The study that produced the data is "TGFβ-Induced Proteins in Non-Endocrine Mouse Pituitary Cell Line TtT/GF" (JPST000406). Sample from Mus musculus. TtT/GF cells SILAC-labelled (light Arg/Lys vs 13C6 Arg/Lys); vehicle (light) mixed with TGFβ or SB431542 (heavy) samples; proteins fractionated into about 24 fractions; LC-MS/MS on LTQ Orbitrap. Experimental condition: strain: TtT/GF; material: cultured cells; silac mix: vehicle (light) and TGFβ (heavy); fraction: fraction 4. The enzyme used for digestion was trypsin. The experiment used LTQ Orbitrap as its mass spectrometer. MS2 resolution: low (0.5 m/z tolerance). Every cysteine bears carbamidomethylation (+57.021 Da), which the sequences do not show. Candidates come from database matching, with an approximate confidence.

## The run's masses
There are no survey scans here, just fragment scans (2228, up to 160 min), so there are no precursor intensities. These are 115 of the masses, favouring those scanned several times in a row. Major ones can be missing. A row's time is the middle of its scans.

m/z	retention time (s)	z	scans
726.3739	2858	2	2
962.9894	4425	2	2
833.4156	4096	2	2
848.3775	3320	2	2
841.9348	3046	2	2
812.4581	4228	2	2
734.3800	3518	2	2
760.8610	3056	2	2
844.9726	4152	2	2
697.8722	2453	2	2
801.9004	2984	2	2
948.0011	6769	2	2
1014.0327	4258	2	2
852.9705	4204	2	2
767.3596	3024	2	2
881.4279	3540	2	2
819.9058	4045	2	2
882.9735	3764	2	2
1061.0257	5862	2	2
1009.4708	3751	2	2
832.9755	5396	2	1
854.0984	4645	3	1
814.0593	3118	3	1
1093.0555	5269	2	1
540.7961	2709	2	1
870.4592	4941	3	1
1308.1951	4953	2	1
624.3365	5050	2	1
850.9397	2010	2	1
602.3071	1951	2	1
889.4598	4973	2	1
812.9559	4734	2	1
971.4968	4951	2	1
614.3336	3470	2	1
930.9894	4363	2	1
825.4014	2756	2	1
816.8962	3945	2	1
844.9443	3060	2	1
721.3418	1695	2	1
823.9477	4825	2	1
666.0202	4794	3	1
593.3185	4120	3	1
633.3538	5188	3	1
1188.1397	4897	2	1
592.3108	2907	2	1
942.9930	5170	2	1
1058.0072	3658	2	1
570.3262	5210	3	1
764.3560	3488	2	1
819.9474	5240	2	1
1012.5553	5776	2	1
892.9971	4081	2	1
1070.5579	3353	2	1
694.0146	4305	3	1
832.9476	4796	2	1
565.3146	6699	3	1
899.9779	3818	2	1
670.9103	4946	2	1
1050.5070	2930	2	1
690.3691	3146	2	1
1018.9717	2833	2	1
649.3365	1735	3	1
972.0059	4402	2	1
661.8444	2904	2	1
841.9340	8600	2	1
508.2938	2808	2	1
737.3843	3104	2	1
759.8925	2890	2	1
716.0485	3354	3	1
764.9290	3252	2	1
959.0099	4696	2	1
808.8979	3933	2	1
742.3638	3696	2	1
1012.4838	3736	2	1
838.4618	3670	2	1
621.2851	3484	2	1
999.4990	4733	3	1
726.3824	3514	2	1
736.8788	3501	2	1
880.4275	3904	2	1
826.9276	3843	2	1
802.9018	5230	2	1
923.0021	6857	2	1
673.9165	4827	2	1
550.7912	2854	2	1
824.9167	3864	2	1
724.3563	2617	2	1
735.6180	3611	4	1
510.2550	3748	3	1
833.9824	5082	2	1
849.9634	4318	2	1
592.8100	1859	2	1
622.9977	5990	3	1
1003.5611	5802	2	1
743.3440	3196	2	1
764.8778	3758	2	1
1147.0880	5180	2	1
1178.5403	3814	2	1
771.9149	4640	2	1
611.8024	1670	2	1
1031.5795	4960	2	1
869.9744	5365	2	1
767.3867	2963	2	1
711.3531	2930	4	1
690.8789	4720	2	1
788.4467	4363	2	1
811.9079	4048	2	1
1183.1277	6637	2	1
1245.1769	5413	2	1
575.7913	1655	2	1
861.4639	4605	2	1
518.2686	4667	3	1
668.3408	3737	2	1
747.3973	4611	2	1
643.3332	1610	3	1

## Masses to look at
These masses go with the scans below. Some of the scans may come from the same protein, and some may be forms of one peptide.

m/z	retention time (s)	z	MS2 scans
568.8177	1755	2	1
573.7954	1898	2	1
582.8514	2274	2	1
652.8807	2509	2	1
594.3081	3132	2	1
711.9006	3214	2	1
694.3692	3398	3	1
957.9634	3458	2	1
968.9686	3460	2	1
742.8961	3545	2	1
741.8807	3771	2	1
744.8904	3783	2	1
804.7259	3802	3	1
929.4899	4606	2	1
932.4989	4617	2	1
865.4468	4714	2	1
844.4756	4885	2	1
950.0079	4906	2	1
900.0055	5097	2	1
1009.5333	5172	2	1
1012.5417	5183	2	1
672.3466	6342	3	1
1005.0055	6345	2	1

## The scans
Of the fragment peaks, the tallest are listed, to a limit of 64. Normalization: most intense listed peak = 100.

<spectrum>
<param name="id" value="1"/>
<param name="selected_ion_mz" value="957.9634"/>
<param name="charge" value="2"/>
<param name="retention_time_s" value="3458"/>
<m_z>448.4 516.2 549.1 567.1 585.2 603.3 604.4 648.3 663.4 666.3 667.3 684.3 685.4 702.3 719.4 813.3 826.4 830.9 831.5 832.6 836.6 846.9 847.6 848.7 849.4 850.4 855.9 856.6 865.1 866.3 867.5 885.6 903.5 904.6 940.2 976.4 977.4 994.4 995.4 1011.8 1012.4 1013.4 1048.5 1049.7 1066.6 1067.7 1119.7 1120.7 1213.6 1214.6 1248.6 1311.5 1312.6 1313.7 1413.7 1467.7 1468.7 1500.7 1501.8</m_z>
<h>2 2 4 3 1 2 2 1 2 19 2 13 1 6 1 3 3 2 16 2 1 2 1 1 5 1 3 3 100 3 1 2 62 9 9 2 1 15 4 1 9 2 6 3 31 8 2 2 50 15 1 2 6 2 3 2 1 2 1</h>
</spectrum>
Peak identities:
m/z 604.4: y6
m/z 719.4: y7
m/z 903.5: y9
m/z 1066.6: y10
m/z 1213.6: y11
m/z 1312.6: y12
m/z 1413.7: y13
m/z 865.1: y16++
m/z 603.3: b6
m/z 849.4: b8
m/z 1012.4: b9
m/z 1311.5: b12
m/z 1467.7: b14
m/z 1048.5: y10-H2O
m/z 855.9: y16-H2O++
m/z 684.3: b7-H2O
m/z 831.5: b8-H2O
m/z 994.4: b9-H2O
m/z 685.4: b7-H2O M+1
m/z 832.6: b8-H2O M+1
m/z 850.4: b8 M+1
m/z 904.6: y9 M+1
m/z 995.4: b9-H2O M+1
m/z 1013.4: b9 M+1
m/z 1067.7: y10 M+1
m/z 1214.6: y11 M+1
m/z 1313.7: y12 M+1
m/z 1468.7: b14 M+1
Hits: {"SVPMSTVFYPSDGVATEK": "almost certain"}

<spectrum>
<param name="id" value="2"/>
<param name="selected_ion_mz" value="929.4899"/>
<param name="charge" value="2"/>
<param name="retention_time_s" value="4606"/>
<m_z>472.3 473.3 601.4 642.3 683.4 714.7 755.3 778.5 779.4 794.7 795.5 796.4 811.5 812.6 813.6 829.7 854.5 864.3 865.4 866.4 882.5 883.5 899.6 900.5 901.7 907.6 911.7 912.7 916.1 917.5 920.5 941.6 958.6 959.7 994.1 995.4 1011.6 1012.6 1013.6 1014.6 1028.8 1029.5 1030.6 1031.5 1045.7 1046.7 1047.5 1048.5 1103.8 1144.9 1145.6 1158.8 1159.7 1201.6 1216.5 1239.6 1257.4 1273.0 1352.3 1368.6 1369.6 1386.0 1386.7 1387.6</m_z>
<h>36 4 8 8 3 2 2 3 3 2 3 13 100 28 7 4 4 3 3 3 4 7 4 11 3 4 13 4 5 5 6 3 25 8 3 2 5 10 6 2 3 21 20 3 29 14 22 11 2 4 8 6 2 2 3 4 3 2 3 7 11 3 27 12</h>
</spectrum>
Peak identities:
m/z 601.4: y5
m/z 811.5: y7
m/z 958.6: y8
m/z 1045.7: y9
m/z 1158.8: y10
m/z 900.5: b9
m/z 1047.5: b10
m/z 941.6: y8-NH3
m/z 683.4: b7-NH3
m/z 795.5: b8-H2O
m/z 796.4: b8-NH3
m/z 882.5: b9-H2O
m/z 883.5: b9-NH3
m/z 1029.5: b10-H2O
m/z 1239.6: b12-H2O
m/z 472.3: y4 or b5
m/z 1369.6: b13-NH3 or y12-NH3
m/z 1386.7: y12 or b13
m/z 812.6: y7 M+1
m/z 901.7: b9 M+1
m/z 959.7: y8 M+1
m/z 1046.7: y9 M+1
m/z 1048.5: b10 M+1
m/z 1159.7: y10 M+1
Hits: {"SLAEANNLSFPLEPLSR": "almost certain"}

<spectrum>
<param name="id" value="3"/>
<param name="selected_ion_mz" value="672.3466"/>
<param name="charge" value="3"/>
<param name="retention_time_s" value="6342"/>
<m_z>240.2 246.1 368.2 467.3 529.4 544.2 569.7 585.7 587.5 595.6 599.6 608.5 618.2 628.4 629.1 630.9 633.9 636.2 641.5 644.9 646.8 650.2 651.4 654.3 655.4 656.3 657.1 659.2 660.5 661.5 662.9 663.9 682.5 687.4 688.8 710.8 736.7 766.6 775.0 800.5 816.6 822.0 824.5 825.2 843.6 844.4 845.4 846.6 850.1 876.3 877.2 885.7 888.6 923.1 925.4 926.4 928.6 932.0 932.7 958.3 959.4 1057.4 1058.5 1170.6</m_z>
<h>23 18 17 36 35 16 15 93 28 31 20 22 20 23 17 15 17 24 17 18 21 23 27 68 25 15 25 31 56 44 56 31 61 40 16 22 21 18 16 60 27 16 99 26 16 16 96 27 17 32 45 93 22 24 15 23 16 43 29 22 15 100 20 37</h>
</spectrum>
Peak identities:
m/z 240.2: y2
m/z 368.2: y3
m/z 467.3: y4
m/z 595.6: y5
m/z 682.5: y6
m/z 845.4: y7
m/z 608.5: y10++
m/z 850.1: y14++
m/z 885.7: y15++
m/z 246.1: b2
m/z 687.4: b6
m/z 800.5: b7
m/z 928.6: b8
m/z 1057.4: b9
m/z 529.4: b9++
m/z 1170.6: b10
m/z 585.7: b10++
m/z 710.8: b12++
m/z 775.0: b13++
m/z 824.5: b14++
m/z 888.6: b15++
m/z 932.0: b16++
m/z 923.1: b16-H2O++
m/z 846.6: y7 M+1
m/z 1058.5: b9 M+1
Hits: {"NMAEQIIQEIYSQVQSK[Label:13C(6)]": "almost certain"}

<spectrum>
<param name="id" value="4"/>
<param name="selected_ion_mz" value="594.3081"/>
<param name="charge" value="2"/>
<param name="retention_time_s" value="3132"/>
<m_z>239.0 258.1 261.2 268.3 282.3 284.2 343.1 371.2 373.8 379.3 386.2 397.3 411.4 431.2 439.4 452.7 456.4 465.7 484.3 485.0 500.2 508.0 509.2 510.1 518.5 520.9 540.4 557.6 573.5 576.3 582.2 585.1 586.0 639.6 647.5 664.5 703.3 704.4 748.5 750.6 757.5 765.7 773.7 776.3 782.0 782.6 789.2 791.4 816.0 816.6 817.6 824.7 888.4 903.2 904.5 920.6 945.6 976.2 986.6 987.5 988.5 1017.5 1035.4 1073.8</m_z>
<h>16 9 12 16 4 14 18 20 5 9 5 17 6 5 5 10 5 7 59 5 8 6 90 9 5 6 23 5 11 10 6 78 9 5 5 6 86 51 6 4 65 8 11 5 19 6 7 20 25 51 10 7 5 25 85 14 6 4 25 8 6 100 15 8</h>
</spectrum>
Peak identities:
m/z 268.3: y2
m/z 397.3: y3
m/z 484.3: y4
m/z 757.5: y6
m/z 904.5: y7
m/z 452.7: y7++
m/z 1017.5: y8
m/z 509.2: y8++
m/z 284.2: b3
m/z 431.2: b4
m/z 791.4: b7
m/z 920.6: b8
m/z 1035.4: b9
m/z 379.3: y6++ or y3-H2O
m/z 585.1: precursor-H2O++
Hits: {"AVLFCLSEDK[Label:13C(6)]": "almost certain"}

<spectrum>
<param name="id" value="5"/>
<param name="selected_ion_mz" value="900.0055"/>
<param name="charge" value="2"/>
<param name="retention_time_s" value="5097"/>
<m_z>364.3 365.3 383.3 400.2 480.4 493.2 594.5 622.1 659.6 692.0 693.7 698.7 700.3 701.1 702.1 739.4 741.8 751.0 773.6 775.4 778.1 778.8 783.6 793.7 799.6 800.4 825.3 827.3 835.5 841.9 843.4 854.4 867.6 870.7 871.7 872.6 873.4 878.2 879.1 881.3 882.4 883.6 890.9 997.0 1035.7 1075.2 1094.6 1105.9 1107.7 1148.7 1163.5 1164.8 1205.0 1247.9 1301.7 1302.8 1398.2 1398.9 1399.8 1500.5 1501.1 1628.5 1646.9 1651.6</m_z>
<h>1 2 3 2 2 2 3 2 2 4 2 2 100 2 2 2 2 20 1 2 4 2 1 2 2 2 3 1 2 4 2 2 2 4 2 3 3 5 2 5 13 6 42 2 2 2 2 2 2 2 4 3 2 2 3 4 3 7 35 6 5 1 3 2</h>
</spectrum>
Peak identities:
m/z 1035.7: y9
m/z 1399.8: y13
m/z 700.3: y13++
m/z 1501.1: y14
m/z 751.0: y14++
m/z 1646.9: b16
m/z 383.3: b4-NH3
m/z 1301.7: b13-H2O
m/z 890.9: precursor-H2O++
Hits: {"QAVTPPGLQEAINDLVK[Label:13C(6)]": "almost certain"}

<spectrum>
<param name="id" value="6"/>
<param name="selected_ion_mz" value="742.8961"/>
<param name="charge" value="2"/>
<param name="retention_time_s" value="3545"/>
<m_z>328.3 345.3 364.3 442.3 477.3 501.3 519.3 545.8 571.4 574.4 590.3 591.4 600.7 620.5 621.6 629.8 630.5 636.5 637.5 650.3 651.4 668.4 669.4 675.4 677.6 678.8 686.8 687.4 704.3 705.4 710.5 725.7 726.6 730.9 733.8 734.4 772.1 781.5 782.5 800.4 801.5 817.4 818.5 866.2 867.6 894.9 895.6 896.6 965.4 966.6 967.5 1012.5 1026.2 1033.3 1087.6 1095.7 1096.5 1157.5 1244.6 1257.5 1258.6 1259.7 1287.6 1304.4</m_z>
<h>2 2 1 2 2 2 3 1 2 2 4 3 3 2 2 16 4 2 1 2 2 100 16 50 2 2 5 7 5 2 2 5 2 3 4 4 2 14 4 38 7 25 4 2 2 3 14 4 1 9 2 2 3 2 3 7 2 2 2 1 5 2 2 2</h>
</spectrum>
Peak identities:
m/z 328.3: y2
m/z 571.4: y4
m/z 668.4: y5
m/z 781.5: y6
m/z 895.6: y7
m/z 966.6: y8
m/z 1095.7: y9
m/z 1258.6: y10
m/z 629.8: y10++
m/z 519.3: b4
m/z 590.3: b5
m/z 704.3: b6
m/z 817.4: b7
m/z 1157.5: b10
m/z 651.4: y5-NH3
m/z 687.4: b6-NH3
m/z 800.4: b7-NH3
m/z 669.4: y5 M+1
m/z 705.4: b6 M+1
m/z 782.5: y6 M+1
m/z 801.5: b7-NH3 M+1
m/z 818.5: b7 M+1
m/z 967.5: y8 M+1
m/z 1096.5: y9 M+1
m/z 1259.7: y10 M+1
Hits: {"LLYEANLPENFR[Label:13C(6)]": "almost certain"}

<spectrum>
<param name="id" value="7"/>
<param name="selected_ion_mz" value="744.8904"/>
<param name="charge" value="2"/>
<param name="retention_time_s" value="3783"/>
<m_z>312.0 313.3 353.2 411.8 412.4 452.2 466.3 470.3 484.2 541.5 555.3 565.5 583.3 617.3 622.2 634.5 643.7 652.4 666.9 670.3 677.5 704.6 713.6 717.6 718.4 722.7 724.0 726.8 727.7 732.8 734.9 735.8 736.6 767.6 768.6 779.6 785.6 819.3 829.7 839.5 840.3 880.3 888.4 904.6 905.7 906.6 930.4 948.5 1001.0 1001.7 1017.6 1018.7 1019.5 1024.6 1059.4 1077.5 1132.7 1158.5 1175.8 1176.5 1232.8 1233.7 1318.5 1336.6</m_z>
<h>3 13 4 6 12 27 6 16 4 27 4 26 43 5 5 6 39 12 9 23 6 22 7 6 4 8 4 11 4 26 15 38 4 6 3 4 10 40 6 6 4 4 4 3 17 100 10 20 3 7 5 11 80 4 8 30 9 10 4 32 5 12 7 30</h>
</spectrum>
Peak identities:
m/z 313.3: y2
m/z 412.4: y3
m/z 541.5: y4
m/z 704.6: y5
m/z 819.3: y6
m/z 906.6: y7
m/z 1019.5: y8
m/z 1132.7: y9
m/z 1233.7: y10
m/z 617.3: y10++
m/z 666.9: y11++
m/z 470.3: b5
m/z 583.3: b6
m/z 670.3: b7
m/z 785.6: b8
m/z 948.5: b9
m/z 1077.5: b10
m/z 1176.5: b11
m/z 1336.6: b12
m/z 888.4: y7-H2O
m/z 452.2: b5-H2O
m/z 565.5: b6-H2O
m/z 652.4: b7-H2O
m/z 767.6: b8-H2O
m/z 930.4: b9-H2O
m/z 1059.4: b10-H2O
m/z 1158.5: b11-H2O
m/z 1318.5: b12-H2O
m/z 555.3: a6
m/z 735.8: precursor-H2O++
m/z 768.6: b8-H2O M+1
Hits: {"GVVTLLSDYEVCK[Label:13C(6)]": "almost certain"}

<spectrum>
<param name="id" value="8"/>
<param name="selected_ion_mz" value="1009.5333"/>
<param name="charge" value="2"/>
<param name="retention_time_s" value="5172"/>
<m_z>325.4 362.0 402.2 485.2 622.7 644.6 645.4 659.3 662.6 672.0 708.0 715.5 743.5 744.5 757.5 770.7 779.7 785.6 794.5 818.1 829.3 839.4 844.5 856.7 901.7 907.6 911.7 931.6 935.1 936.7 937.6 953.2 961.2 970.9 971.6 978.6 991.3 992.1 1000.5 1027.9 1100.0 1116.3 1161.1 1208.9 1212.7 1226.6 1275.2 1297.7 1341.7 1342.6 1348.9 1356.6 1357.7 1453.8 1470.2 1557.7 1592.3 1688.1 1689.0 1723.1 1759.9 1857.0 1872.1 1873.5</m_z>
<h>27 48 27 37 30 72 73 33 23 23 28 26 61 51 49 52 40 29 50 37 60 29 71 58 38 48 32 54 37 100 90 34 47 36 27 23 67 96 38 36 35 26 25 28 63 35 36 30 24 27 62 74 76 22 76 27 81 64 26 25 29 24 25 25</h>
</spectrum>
Peak identities:
m/z 402.2: y4
m/z 644.6: y6
m/z 743.5: y7
m/z 856.7: y8
m/z 970.9: y9
m/z 1100.0: y10
m/z 1212.7: y11
m/z 1341.7: y12
m/z 1470.2: y14
m/z 1688.1: b17
m/z 1872.1: b19
m/z 662.6: y12-H2O++
m/z 901.7: b10-H2O
m/z 1000.5: precursor-H2O++
m/z 1689.0: b17 M+1
Hits: {"GTVGFSGAELENLVNQAALK": "almost certain"}

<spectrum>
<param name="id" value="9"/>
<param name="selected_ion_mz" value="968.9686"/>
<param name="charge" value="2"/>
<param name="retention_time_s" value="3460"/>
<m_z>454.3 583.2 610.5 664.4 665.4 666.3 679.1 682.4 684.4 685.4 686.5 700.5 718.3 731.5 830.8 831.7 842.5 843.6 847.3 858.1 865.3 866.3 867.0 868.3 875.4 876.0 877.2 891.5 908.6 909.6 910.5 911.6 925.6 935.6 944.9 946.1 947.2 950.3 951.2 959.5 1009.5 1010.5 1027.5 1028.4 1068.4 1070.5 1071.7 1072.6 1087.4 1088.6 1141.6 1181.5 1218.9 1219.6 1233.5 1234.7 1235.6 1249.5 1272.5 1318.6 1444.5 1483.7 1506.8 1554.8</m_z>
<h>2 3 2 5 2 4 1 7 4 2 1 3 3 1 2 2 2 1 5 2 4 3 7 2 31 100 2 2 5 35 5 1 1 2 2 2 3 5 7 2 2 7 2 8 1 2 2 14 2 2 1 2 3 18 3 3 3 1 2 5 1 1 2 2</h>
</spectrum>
Peak identities:
m/z 909.6: y9
m/z 1072.6: y10
m/z 1219.6: y11
m/z 1318.6: y12
m/z 1506.8: y14
m/z 876.0: y16++
m/z 718.3: b7
m/z 865.3: b8
m/z 1028.4: b9
m/z 1483.7: b14
m/z 867.0: y16-H2O++
m/z 847.3: b8-H2O
m/z 1010.5: b9-H2O
m/z 910.5: y9 M+1
Hits: {"SVPM[Oxidation]STVFYPSDGVATEK[Label:13C(6)]": "highly likely"}

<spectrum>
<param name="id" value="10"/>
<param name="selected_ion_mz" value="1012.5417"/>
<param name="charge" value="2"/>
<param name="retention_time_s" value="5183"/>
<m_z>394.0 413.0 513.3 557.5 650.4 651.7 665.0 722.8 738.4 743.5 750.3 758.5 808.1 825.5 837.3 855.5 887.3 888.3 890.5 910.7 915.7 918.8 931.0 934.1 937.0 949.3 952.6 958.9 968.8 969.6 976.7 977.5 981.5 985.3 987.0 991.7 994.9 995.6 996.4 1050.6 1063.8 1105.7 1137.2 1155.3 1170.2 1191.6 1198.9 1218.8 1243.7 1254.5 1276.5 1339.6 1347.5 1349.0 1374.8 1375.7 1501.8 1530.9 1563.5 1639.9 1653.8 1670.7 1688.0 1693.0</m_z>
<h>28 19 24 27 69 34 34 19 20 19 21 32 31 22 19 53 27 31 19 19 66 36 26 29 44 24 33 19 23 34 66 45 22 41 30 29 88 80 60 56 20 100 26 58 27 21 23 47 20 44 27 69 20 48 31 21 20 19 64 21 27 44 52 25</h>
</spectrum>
Against scan 8, the neutral mass is about 6.02 Da heavier. Recurring here: that scan's b17. Shifted by that mass: scan 8's y6 to 650.4, y9 to 976.7, y10 to 1105.7, y11 to 1218.8.
Peak identities:
m/z 650.4: y6
m/z 976.7: y9
m/z 1105.7: y10
m/z 1218.8: y11
m/z 738.4: y14++
m/z 855.5: y16++
m/z 1374.8: b14
m/z 1688.0: b17
m/z 1693.0: y16-NH3
m/z 977.5: y9 M+1
m/z 1375.7: b14 M+1
Hits: {"GTVGFSGAELENLVNQAALK[Label:13C(6)]": "more likely than not"}

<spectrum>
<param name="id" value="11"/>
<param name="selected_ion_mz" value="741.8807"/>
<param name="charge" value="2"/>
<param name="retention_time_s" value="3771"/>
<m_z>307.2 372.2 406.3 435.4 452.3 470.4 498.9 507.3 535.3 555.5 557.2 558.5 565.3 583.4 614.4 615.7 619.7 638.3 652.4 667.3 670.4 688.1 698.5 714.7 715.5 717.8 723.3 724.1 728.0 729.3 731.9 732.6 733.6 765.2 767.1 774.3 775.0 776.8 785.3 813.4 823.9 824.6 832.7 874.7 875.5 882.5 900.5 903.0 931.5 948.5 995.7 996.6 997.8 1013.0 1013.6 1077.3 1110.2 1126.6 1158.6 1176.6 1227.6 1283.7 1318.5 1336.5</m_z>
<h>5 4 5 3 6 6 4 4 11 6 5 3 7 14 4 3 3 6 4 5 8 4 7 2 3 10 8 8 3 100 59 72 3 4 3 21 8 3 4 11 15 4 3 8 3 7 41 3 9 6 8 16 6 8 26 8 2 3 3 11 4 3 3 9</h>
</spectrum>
Against scan 7, the neutral mass is about 6.02 Da lighter. Shared peaks include that scan's b5, b6, b7, b8, b9, b11 and b12. Shifted by that mass: scan 7's y2 to 307.2, y3 to 406.3, y4 to 535.3, y5 to 698.5, y6 to 813.4.
Peak identities:
m/z 307.2: y2
m/z 406.3: y3
m/z 535.3: y4
m/z 698.5: y5
m/z 813.4: y6
m/z 900.5: y7
m/z 1013.6: y8
m/z 507.3: y8++
m/z 1126.6: y9
m/z 1227.6: y10
m/z 614.4: y10++
m/z 470.4: b5
m/z 583.4: b6
m/z 670.4: b7
m/z 785.3: b8
m/z 948.5: b9
m/z 1176.6: b11
m/z 1336.5: b12
m/z 882.5: y7-H2O
m/z 452.3: b5-H2O
m/z 565.3: b6-H2O
m/z 652.4: b7-H2O
m/z 1158.6: b11-H2O
m/z 1318.5: b12-H2O
m/z 732.6: precursor-H2O++
Hits: {"GVVTLLSDYEVCK": "almost certain"}

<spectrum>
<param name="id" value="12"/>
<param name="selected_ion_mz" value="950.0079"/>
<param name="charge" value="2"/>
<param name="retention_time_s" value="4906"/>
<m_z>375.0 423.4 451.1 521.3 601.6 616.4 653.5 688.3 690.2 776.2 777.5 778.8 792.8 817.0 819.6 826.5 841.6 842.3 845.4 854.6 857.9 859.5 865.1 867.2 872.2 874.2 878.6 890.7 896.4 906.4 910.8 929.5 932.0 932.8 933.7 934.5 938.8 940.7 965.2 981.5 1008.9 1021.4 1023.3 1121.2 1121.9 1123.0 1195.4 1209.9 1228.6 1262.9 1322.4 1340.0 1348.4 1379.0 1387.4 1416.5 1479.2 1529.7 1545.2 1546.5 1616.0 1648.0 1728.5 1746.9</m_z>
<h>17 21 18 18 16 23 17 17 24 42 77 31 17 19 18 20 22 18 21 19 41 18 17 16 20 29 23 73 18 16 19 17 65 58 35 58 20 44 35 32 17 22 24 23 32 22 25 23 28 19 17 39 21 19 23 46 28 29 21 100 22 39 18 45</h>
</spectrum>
Peak identities:
m/z 776.2: y7
m/z 890.7: y8
m/z 690.2: y12++
m/z 521.3: b4
m/z 896.4: b7
m/z 1546.5: b13
m/z 1648.0: b14
m/z 1746.9: b15
m/z 1529.7: b13-NH3
m/z 940.7: precursor-H2O++
Hits: {"ILYMMDEINNPVLTVK[Label:13C(6)]": "about even"}

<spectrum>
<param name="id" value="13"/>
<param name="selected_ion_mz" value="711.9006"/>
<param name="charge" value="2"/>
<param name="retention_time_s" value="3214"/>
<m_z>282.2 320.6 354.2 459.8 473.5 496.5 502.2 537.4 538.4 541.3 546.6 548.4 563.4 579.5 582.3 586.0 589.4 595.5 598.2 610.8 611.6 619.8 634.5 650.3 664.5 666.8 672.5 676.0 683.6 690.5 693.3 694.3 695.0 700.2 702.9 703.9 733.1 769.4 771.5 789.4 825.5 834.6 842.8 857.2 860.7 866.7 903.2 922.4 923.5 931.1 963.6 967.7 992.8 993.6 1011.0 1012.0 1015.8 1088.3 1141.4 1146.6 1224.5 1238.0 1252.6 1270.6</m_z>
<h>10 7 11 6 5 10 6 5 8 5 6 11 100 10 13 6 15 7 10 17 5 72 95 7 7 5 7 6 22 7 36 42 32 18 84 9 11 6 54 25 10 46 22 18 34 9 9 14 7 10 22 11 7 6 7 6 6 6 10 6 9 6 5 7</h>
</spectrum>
Peak identities:
m/z 282.2: y2
m/z 563.4: y5
m/z 634.5: y6
m/z 834.6: y8
m/z 963.6: y9
m/z 619.8: y11++
m/z 589.4: b5
m/z 690.5: b6
m/z 789.4: b7
m/z 860.7: b8
m/z 1270.6: b12
m/z 672.5: b6-H2O
m/z 771.5: b7-H2O
m/z 702.9: precursor-H2O++
Hits: {"ALFQETVAPAIEK[Label:13C(6)]": "almost certain"}

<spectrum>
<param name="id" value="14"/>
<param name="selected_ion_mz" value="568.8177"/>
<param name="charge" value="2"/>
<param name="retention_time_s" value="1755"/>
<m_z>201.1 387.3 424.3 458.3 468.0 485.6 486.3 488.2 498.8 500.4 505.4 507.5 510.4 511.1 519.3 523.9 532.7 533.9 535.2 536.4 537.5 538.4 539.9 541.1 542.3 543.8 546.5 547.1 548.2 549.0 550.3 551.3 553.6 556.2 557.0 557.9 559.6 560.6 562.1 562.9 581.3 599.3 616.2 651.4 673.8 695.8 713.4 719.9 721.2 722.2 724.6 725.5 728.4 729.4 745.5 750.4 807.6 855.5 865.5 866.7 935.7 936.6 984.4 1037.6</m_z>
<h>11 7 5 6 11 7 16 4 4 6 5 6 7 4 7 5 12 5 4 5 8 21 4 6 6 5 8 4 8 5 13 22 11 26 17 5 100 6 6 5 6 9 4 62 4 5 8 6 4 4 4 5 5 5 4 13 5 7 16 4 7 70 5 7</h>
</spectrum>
Peak identities:
m/z 424.3: y4
m/z 538.4: y5
m/z 651.4: y6
m/z 750.4: y7
m/z 865.5: y8
m/z 936.6: y9
m/z 1037.6: y10
m/z 201.1: b2
m/z 387.3: b4
m/z 486.3: b5
m/z 599.3: b6
m/z 713.4: b7
m/z 855.5: b9
m/z 581.3: b6-H2O
m/z 458.3: a5
m/z 559.6: precursor-H2O++
Hits: {"VTADVINAAEK[Label:13C(6)]": "almost certain"}

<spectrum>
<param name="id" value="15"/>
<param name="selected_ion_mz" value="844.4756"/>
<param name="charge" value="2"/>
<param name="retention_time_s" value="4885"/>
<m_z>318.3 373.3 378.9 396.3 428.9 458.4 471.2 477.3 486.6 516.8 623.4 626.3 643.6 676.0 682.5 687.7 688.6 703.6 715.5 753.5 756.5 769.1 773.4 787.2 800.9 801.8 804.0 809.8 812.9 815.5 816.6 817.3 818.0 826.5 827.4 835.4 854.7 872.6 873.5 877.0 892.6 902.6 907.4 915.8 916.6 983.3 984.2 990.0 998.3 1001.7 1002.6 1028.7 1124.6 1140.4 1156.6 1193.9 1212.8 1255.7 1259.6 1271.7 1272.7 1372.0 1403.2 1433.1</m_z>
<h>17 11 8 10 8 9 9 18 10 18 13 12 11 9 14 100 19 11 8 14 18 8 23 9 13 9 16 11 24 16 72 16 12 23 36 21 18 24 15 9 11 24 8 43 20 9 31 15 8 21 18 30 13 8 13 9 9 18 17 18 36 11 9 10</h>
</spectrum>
Peak identities:
m/z 477.3: y5
m/z 687.7: y7
m/z 816.6: y8
m/z 915.8: y9
m/z 458.4: y9++
m/z 1028.7: y10
m/z 1271.7: y12
m/z 318.3: b3
m/z 773.4: b7
m/z 872.6: b8
m/z 1001.7: b9
m/z 756.5: b7-NH3
m/z 854.7: b8-H2O
m/z 688.6: y7 M+1
m/z 873.5: b8 M+1
Hits: {"M[Oxidation]GLVDQLVEPLGPGIK[Label:13C(6)]": "almost certain"}

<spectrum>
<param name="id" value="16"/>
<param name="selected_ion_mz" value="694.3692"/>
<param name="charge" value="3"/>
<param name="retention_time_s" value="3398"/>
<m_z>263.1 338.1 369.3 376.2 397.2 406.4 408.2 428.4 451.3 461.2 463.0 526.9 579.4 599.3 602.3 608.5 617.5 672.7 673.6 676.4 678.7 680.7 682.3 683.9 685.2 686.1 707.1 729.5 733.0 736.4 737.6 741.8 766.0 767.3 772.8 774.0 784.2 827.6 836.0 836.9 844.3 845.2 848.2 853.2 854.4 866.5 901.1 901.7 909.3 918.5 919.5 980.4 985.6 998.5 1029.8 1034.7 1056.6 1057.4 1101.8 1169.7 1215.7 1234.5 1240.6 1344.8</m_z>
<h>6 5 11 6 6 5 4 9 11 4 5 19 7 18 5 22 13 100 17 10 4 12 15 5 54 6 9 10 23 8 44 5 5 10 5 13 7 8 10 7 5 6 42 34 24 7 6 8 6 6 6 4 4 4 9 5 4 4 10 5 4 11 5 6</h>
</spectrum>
Peak identities:
m/z 428.4: y3
m/z 737.6: y6
m/z 369.3: y6++
m/z 866.5: y7
m/z 1029.8: y8
m/z 579.4: y9++
m/z 733.0: y12++
m/z 617.5: b5
m/z 406.4: b7++
m/z 463.0: b8++
m/z 526.9: b9++
m/z 1215.7: b10
m/z 608.5: b10++
m/z 1344.8: b11
m/z 672.7: b11++
m/z 827.6: b14++
m/z 1034.7: b9-H2O
m/z 599.3: b10-H2O++ or b5-H2O
Hits: {"ER[Label:13C(6)]PDLPPIQYEPVLCSR[Label:13C(6)]": "highly likely"}

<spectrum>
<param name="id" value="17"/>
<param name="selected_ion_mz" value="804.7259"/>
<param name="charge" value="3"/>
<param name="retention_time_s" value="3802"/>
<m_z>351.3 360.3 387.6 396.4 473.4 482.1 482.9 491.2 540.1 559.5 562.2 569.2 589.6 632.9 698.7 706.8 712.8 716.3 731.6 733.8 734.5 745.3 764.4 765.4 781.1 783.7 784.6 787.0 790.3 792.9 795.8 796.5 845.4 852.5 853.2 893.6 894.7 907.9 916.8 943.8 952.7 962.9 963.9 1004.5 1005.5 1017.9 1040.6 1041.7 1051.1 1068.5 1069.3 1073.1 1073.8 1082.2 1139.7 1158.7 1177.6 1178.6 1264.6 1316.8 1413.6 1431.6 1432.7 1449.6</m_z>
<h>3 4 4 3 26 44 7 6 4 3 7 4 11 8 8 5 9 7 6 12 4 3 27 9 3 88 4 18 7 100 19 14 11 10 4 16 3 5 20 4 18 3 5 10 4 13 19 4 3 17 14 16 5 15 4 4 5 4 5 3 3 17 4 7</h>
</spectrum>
Peak identities:
m/z 1177.6: y10
m/z 589.6: y10++
m/z 731.6: y12++
m/z 795.8: y13++
m/z 852.5: y14++
m/z 916.8: y15++
m/z 952.7: y16++
m/z 1017.9: y17++
m/z 1068.5: y18++
m/z 712.8: y18+++
m/z 1449.6: b12
m/z 1082.2: b18++
m/z 787.0: y13-H2O++
m/z 491.2: b4-H2O
m/z 562.2: b5-H2O
m/z 1431.6: b12-H2O
m/z 1004.5: b17-H2O++
m/z 1073.1: b18-H2O++
m/z 482.1: y8++ or y12-H2O+++
m/z 1178.6: y10 M+1
m/z 1432.7: b12-H2O M+1
Hits: {"EFTMAEIEHFVDPTEK[Label:13C(6)]DHPK[Label:13C(6)]": "almost certain"}

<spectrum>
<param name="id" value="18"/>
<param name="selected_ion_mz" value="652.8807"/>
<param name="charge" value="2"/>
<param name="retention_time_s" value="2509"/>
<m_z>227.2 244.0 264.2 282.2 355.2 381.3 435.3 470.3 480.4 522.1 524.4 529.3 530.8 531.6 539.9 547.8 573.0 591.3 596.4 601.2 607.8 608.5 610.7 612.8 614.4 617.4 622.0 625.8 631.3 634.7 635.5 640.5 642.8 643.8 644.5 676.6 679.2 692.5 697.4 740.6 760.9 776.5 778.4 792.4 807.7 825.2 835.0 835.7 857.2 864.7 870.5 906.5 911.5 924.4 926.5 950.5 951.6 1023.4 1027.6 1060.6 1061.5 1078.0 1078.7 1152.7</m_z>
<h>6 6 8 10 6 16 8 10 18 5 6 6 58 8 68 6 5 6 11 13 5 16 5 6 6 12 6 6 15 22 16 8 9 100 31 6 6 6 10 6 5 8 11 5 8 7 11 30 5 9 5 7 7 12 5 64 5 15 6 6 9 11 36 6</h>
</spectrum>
Peak identities:
m/z 282.2: y2
m/z 381.3: y3
m/z 480.4: y4
m/z 608.5: y5
m/z 778.4: y7
m/z 835.7: y8
m/z 950.5: y9
m/z 1078.7: y10
m/z 539.9: y10++
m/z 596.4: y11++
m/z 227.2: b2
m/z 355.2: b3
m/z 470.3: b4
m/z 697.4: b7
m/z 924.4: b9
m/z 1152.7: b11
m/z 264.2: y2-H2O
m/z 1060.6: y10-H2O
m/z 1061.5: y10-NH3
m/z 530.8: y10-H2O++
m/z 906.5: b9-H2O
m/z 643.8: precursor-H2O++
m/z 951.6: y9 M+1
Hits: {"ILQDGGLQVVEK[Label:13C(6)]": "almost certain"}

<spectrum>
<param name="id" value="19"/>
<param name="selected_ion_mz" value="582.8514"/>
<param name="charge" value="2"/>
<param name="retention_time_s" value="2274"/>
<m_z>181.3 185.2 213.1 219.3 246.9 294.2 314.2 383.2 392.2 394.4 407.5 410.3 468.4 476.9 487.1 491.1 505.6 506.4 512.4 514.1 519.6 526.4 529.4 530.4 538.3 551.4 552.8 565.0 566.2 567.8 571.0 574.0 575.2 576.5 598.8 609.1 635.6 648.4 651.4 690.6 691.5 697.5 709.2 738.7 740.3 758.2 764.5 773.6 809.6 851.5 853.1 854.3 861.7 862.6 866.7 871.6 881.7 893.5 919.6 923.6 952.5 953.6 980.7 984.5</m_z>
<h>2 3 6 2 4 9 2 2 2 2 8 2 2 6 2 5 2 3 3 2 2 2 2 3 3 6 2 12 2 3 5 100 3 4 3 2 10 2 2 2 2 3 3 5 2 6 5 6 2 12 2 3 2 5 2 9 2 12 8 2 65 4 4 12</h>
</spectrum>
Peak identities:
m/z 294.2: y2
m/z 407.5: y3
m/z 506.4: y4
m/z 635.6: y5
m/z 764.5: y6
m/z 851.5: y7
m/z 952.5: y8
m/z 476.9: y8++
m/z 526.4: y9++
m/z 213.1: b2
m/z 314.2: b3
m/z 530.4: b5
m/z 758.2: b7
m/z 871.6: b8
m/z 984.5: b9
m/z 185.2: a2
m/z 574.0: precursor-H2O++
m/z 953.6: y8 M+1
Hits: {"IVTSEEVIIR[Label:13C(6)]": "almost certain"}

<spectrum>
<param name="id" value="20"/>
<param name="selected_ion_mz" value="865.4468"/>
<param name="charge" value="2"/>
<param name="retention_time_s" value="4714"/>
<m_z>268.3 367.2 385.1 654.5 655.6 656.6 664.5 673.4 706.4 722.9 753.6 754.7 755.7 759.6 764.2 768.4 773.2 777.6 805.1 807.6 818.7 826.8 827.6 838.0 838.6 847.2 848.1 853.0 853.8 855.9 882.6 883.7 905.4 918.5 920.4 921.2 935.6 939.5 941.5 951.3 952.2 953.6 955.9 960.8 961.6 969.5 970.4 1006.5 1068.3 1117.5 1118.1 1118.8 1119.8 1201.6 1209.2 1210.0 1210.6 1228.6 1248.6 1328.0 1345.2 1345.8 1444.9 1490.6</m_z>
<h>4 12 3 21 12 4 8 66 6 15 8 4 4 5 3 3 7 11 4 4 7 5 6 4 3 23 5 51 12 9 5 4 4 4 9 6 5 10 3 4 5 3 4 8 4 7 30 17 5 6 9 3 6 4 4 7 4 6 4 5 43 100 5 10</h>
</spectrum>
Peak identities:
m/z 777.6: y6
m/z 905.4: y7
m/z 1006.5: y8
m/z 1248.6: y10
m/z 1345.8: y11
m/z 673.4: y11++
m/z 1444.9: y12
m/z 722.9: y12++
m/z 385.1: b4
m/z 953.6: b9
m/z 1228.6: b11
m/z 1490.6: b13
m/z 268.3: b3-H2O
m/z 367.2: b4-H2O
m/z 706.4: b7-H2O
m/z 807.6: b8-H2O
m/z 935.6: b9-H2O
m/z 1210.6: b11-H2O
Hits: {"ALTVPELTQQM[Oxidation]FDSK[Label:13C(6)]": "almost certain"}

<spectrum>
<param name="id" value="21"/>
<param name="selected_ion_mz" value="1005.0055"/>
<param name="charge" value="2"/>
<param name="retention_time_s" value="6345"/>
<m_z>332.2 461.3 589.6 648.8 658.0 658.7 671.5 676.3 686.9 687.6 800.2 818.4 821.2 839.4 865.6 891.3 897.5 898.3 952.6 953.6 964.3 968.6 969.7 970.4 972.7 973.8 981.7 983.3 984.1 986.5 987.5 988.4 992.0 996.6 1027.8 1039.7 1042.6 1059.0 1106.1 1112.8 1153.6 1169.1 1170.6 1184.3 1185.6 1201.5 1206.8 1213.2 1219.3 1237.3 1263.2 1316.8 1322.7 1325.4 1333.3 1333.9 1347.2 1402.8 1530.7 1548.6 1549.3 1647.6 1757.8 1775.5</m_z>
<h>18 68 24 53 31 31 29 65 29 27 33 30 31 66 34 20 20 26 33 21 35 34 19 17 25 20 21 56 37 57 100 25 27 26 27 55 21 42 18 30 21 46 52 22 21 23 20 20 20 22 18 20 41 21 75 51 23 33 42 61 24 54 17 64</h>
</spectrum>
Against scan 3, the neutral mass is about 6.02 Da lighter. Recurring here: that scan's b7 and b10. Moved by the same mass: that scan's y4 to 461.3, y6 to 676.3, y7 to 839.4.
Peak identities:
m/z 461.3: y4
m/z 676.3: y6
m/z 839.4: y7
m/z 952.6: y8
m/z 1322.7: y11
m/z 800.2: b7
m/z 1170.6: b10
m/z 1548.6: b13
m/z 1647.6: b14
m/z 1153.6: b10-NH3
m/z 1530.7: b13-H2O
m/z 1757.8: b15-H2O
m/z 953.6: y8 M+1
Hits: {"NMAEQIIQEIYSQVQSK": "almost certain"}

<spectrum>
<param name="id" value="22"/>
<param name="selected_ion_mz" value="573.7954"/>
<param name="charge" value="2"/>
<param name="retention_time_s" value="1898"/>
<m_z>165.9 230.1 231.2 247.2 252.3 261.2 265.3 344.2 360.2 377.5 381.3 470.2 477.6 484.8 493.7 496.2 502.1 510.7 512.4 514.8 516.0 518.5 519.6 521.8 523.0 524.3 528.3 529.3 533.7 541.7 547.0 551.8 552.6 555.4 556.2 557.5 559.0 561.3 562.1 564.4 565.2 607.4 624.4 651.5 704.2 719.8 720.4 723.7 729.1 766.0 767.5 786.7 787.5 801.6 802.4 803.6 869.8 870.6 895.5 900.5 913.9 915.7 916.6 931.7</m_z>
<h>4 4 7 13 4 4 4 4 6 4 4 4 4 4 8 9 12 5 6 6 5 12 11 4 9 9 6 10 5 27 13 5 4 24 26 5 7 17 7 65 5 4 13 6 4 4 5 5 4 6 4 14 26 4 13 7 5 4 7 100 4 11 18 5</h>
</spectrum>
Peak identities:
m/z 252.3: y2
m/z 381.3: y3
m/z 496.2: y4
m/z 624.4: y5
m/z 787.5: y6
m/z 900.5: y7
m/z 524.3: y8++
m/z 247.2: b2
m/z 360.2: b3
m/z 651.5: b5
m/z 895.5: b7
m/z 607.4: y5-NH3
m/z 564.4: precursor-H2O++
Hits: {"VM[Oxidation]IYQDEVK[Label:13C(6)]": "almost certain"}

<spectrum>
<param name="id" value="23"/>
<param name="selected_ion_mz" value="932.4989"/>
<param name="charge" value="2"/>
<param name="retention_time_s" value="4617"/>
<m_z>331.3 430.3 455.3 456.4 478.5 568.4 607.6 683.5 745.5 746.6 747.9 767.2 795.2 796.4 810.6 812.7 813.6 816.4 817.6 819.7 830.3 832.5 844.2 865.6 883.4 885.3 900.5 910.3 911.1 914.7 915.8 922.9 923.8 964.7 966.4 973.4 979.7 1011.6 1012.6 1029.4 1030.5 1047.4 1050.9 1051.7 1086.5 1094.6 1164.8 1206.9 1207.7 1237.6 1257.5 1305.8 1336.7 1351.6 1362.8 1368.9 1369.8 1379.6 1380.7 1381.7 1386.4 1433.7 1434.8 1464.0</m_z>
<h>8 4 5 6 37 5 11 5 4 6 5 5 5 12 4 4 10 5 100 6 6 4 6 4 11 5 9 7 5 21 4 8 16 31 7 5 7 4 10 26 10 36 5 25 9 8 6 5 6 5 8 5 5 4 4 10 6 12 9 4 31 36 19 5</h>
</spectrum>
Against scan 2, this peptide measures about 6.02 Da heavier. Shared peaks include scan 2's b9 and b10. Moved by the same mass: scan 2's y5 to 607.6, y7 to 817.6, y8 to 964.7, y9 to 1051.7, y10 to 1164.8.
Peak identities:
m/z 478.5: y4
m/z 607.6: y5
m/z 817.6: y7
m/z 964.7: y8
m/z 1051.7: y9
m/z 1164.8: y10
m/z 1464.0: y13
m/z 832.5: y15++
m/z 813.6: b8
m/z 900.5: b9
m/z 1047.4: b10
m/z 568.4: b6-H2O
m/z 683.5: b7-NH3
m/z 796.4: b8-NH3
m/z 883.4: b9-NH3
m/z 1029.4: b10-H2O
m/z 1368.9: b13-H2O
m/z 923.8: precursor-H2O++
m/z 1030.5: b10-H2O M+1
Hits: {"SLAEANNLSFPLEPLSR[Label:13C(6)]": "almost certain"}

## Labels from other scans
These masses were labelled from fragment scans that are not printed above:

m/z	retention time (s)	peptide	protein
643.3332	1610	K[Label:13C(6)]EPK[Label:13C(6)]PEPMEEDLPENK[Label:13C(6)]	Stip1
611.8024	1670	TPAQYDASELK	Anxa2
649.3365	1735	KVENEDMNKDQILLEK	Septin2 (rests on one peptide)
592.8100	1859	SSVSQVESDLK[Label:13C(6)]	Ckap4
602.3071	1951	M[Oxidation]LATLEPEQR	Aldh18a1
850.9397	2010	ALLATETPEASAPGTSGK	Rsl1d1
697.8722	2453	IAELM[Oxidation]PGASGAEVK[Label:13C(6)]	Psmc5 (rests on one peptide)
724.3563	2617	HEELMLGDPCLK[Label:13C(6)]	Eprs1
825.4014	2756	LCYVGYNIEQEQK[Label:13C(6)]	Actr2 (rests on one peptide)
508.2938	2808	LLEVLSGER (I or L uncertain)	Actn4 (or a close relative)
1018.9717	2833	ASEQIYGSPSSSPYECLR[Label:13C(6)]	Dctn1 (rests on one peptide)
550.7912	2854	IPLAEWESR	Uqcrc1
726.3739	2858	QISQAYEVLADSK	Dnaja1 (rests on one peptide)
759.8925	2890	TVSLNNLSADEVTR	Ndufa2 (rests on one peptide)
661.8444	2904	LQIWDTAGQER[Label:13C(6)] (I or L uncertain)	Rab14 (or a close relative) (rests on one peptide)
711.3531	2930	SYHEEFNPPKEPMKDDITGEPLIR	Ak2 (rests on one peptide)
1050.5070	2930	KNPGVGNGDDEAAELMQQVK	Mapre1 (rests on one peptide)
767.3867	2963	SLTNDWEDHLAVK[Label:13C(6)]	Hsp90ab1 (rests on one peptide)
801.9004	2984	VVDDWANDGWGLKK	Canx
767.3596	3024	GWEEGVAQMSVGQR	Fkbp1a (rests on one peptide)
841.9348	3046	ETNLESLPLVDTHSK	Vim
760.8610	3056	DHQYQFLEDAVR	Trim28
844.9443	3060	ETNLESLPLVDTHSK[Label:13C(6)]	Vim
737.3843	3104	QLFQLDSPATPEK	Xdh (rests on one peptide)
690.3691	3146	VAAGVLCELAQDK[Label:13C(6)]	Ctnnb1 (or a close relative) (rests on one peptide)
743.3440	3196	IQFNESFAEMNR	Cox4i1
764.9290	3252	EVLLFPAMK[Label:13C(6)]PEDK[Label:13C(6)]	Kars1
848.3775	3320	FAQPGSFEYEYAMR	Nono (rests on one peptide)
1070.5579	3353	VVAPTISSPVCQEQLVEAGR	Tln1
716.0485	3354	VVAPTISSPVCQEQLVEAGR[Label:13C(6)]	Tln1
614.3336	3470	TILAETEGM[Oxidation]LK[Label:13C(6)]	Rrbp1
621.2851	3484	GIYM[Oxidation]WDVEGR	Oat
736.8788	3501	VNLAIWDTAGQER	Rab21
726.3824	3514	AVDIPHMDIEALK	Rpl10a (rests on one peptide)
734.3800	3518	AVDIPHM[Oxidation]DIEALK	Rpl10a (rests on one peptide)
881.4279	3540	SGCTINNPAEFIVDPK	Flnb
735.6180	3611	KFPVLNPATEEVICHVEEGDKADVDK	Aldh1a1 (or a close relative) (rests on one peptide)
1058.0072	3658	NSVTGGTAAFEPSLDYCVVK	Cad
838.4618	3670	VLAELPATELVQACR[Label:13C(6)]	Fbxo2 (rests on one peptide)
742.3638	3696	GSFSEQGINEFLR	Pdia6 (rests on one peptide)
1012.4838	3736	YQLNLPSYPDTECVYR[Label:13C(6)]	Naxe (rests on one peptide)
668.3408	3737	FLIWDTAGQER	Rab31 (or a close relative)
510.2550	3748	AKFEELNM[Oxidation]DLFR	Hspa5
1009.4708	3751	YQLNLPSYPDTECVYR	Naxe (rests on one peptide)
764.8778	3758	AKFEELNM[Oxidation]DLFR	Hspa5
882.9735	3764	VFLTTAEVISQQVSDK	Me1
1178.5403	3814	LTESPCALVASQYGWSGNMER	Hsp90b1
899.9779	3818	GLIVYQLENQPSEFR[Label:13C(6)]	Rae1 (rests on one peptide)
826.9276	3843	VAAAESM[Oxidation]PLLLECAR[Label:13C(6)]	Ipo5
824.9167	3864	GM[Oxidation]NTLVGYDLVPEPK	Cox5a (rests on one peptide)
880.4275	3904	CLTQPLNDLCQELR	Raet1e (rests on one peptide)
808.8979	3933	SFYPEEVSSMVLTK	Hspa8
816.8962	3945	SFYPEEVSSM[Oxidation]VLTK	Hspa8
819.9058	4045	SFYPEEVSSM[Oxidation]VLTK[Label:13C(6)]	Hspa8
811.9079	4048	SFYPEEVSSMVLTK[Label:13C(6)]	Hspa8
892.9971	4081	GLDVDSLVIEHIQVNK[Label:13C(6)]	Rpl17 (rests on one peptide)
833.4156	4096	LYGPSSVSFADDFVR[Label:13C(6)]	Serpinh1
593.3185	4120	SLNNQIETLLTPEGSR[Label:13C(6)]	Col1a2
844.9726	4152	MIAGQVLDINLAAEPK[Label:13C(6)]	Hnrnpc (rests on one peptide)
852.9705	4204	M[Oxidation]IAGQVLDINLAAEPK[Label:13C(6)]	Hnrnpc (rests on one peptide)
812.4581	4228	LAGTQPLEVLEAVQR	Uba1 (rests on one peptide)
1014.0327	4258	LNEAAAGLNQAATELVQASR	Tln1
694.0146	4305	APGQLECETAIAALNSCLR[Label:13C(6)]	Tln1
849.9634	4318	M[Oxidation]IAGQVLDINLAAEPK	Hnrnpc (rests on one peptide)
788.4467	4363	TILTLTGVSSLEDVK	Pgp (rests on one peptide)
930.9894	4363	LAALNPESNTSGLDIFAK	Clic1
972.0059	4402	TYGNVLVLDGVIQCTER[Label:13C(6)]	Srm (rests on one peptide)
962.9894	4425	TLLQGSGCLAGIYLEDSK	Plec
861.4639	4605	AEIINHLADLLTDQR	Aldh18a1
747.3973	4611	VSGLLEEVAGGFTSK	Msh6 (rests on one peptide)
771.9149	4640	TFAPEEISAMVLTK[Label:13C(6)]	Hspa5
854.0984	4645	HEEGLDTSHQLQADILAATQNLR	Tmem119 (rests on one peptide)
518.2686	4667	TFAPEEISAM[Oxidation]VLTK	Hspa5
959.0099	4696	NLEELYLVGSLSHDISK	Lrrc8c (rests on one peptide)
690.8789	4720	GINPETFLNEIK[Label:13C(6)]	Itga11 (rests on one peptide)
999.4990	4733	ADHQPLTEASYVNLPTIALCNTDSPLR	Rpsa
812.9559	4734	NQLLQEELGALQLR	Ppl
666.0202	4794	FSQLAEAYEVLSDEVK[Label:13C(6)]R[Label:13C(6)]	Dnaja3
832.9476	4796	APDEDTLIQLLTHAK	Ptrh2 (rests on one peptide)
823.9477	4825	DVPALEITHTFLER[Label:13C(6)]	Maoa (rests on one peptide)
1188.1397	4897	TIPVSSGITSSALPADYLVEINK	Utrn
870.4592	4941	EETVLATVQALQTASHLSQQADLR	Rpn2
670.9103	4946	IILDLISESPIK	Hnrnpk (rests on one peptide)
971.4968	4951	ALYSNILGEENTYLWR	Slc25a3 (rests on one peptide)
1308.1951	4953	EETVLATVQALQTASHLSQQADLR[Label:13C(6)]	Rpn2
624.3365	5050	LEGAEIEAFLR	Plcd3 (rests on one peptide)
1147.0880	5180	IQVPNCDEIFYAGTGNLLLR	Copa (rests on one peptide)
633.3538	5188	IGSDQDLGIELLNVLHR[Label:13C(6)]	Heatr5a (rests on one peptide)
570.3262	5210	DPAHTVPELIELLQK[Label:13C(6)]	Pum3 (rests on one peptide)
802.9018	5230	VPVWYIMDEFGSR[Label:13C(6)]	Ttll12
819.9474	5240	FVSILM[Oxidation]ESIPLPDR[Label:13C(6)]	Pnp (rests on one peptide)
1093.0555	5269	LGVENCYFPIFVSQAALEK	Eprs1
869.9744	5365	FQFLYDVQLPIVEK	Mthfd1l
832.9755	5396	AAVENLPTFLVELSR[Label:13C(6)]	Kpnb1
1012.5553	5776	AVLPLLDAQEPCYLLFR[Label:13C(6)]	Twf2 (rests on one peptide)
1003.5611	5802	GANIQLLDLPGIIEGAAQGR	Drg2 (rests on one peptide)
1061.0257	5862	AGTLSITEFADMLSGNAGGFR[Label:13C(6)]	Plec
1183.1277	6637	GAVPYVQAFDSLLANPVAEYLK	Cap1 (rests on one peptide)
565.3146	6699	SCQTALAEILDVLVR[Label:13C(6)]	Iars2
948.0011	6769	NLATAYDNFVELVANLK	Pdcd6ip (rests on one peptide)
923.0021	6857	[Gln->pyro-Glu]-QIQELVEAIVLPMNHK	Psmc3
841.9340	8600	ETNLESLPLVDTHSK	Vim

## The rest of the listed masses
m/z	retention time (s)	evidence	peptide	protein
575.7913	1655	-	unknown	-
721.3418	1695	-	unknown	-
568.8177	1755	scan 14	VTADVINAAEK[Label:13C(6)]	Phgdh
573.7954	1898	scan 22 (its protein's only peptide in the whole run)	VM[Oxidation]IYQDEVK[Label:13C(6)]	Cavin1 (rests on one peptide)
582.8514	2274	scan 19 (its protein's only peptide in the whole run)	IVTSEEVIIR[Label:13C(6)]	Nptn (or a close relative) (rests on one peptide)
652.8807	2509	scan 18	ILQDGGLQVVEK[Label:13C(6)]	Phgdh
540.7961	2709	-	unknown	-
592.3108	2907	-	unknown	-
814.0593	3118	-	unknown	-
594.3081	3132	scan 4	AVLFCLSEDK[Label:13C(6)]	Cfl1
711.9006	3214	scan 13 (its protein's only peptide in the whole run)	ALFQETVAPAIEK[Label:13C(6)]	Mrpl41 (rests on one peptide)
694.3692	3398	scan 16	ER[Label:13C(6)]PDLPPIQYEPVLCSR[Label:13C(6)]	Sec23a
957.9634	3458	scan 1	SVPMSTVFYPSDGVATEK	Tkt
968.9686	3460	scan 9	SVPM[Oxidation]STVFYPSDGVATEK[Label:13C(6)]	Tkt
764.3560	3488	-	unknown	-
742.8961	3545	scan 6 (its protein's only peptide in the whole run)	LLYEANLPENFR[Label:13C(6)]	Smap1 (rests on one peptide)
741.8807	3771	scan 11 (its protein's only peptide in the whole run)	GVVTLLSDYEVCK	Mrto4 (rests on one peptide)
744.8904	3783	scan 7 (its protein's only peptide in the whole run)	GVVTLLSDYEVCK[Label:13C(6)]	Mrto4 (rests on one peptide)
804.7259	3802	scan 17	EFTMAEIEHFVDPTEK[Label:13C(6)]DHPK[Label:13C(6)]	Gars1
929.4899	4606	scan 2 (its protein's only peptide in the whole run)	SLAEANNLSFPLEPLSR	Ccny (rests on one peptide)
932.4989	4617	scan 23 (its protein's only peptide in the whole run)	SLAEANNLSFPLEPLSR[Label:13C(6)]	Ccny (rests on one peptide)
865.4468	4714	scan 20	ALTVPELTQQM[Oxidation]FDSK[Label:13C(6)]	Tubb2a (or a close relative)
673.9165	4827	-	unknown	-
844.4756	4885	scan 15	M[Oxidation]GLVDQLVEPLGPGIK[Label:13C(6)]	Hadha
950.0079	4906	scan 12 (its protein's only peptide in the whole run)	ILYMMDEINNPVLTVK[Label:13C(6)] (only a guess)	Mtco2, if the peptide is right (rests on one peptide)
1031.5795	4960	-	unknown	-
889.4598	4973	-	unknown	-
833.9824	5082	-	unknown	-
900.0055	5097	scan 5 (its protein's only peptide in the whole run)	QAVTPPGLQEAINDLVK[Label:13C(6)]	Pgm3 (rests on one peptide)
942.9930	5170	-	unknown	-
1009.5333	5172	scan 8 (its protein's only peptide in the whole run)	GTVGFSGAELENLVNQAALK	Yme1l1 (rests on one peptide)
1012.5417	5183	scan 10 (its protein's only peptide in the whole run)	GTVGFSGAELENLVNQAALK[Label:13C(6)] (uncertain)	Yme1l1, if the peptide is right (rests on one peptide)
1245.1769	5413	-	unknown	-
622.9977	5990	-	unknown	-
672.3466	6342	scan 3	NMAEQIIQEIYSQVQSK[Label:13C(6)]	Tkt
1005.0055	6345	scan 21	NMAEQIIQEIYSQVQSK	Tkt

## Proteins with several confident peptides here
- Scans 1, 3, 9 and 21: 2 peptides of Transketolase (Tkt, P40142). These scans cover residues 265-281 and 439-456 of its 623 residues.
- Scans 14 and 18: 2 peptides of D-3-phosphoglycerate dehydrogenase (Phgdh, Q61753). These scans cover residues 22-33 and 59-69 of its 533 residues.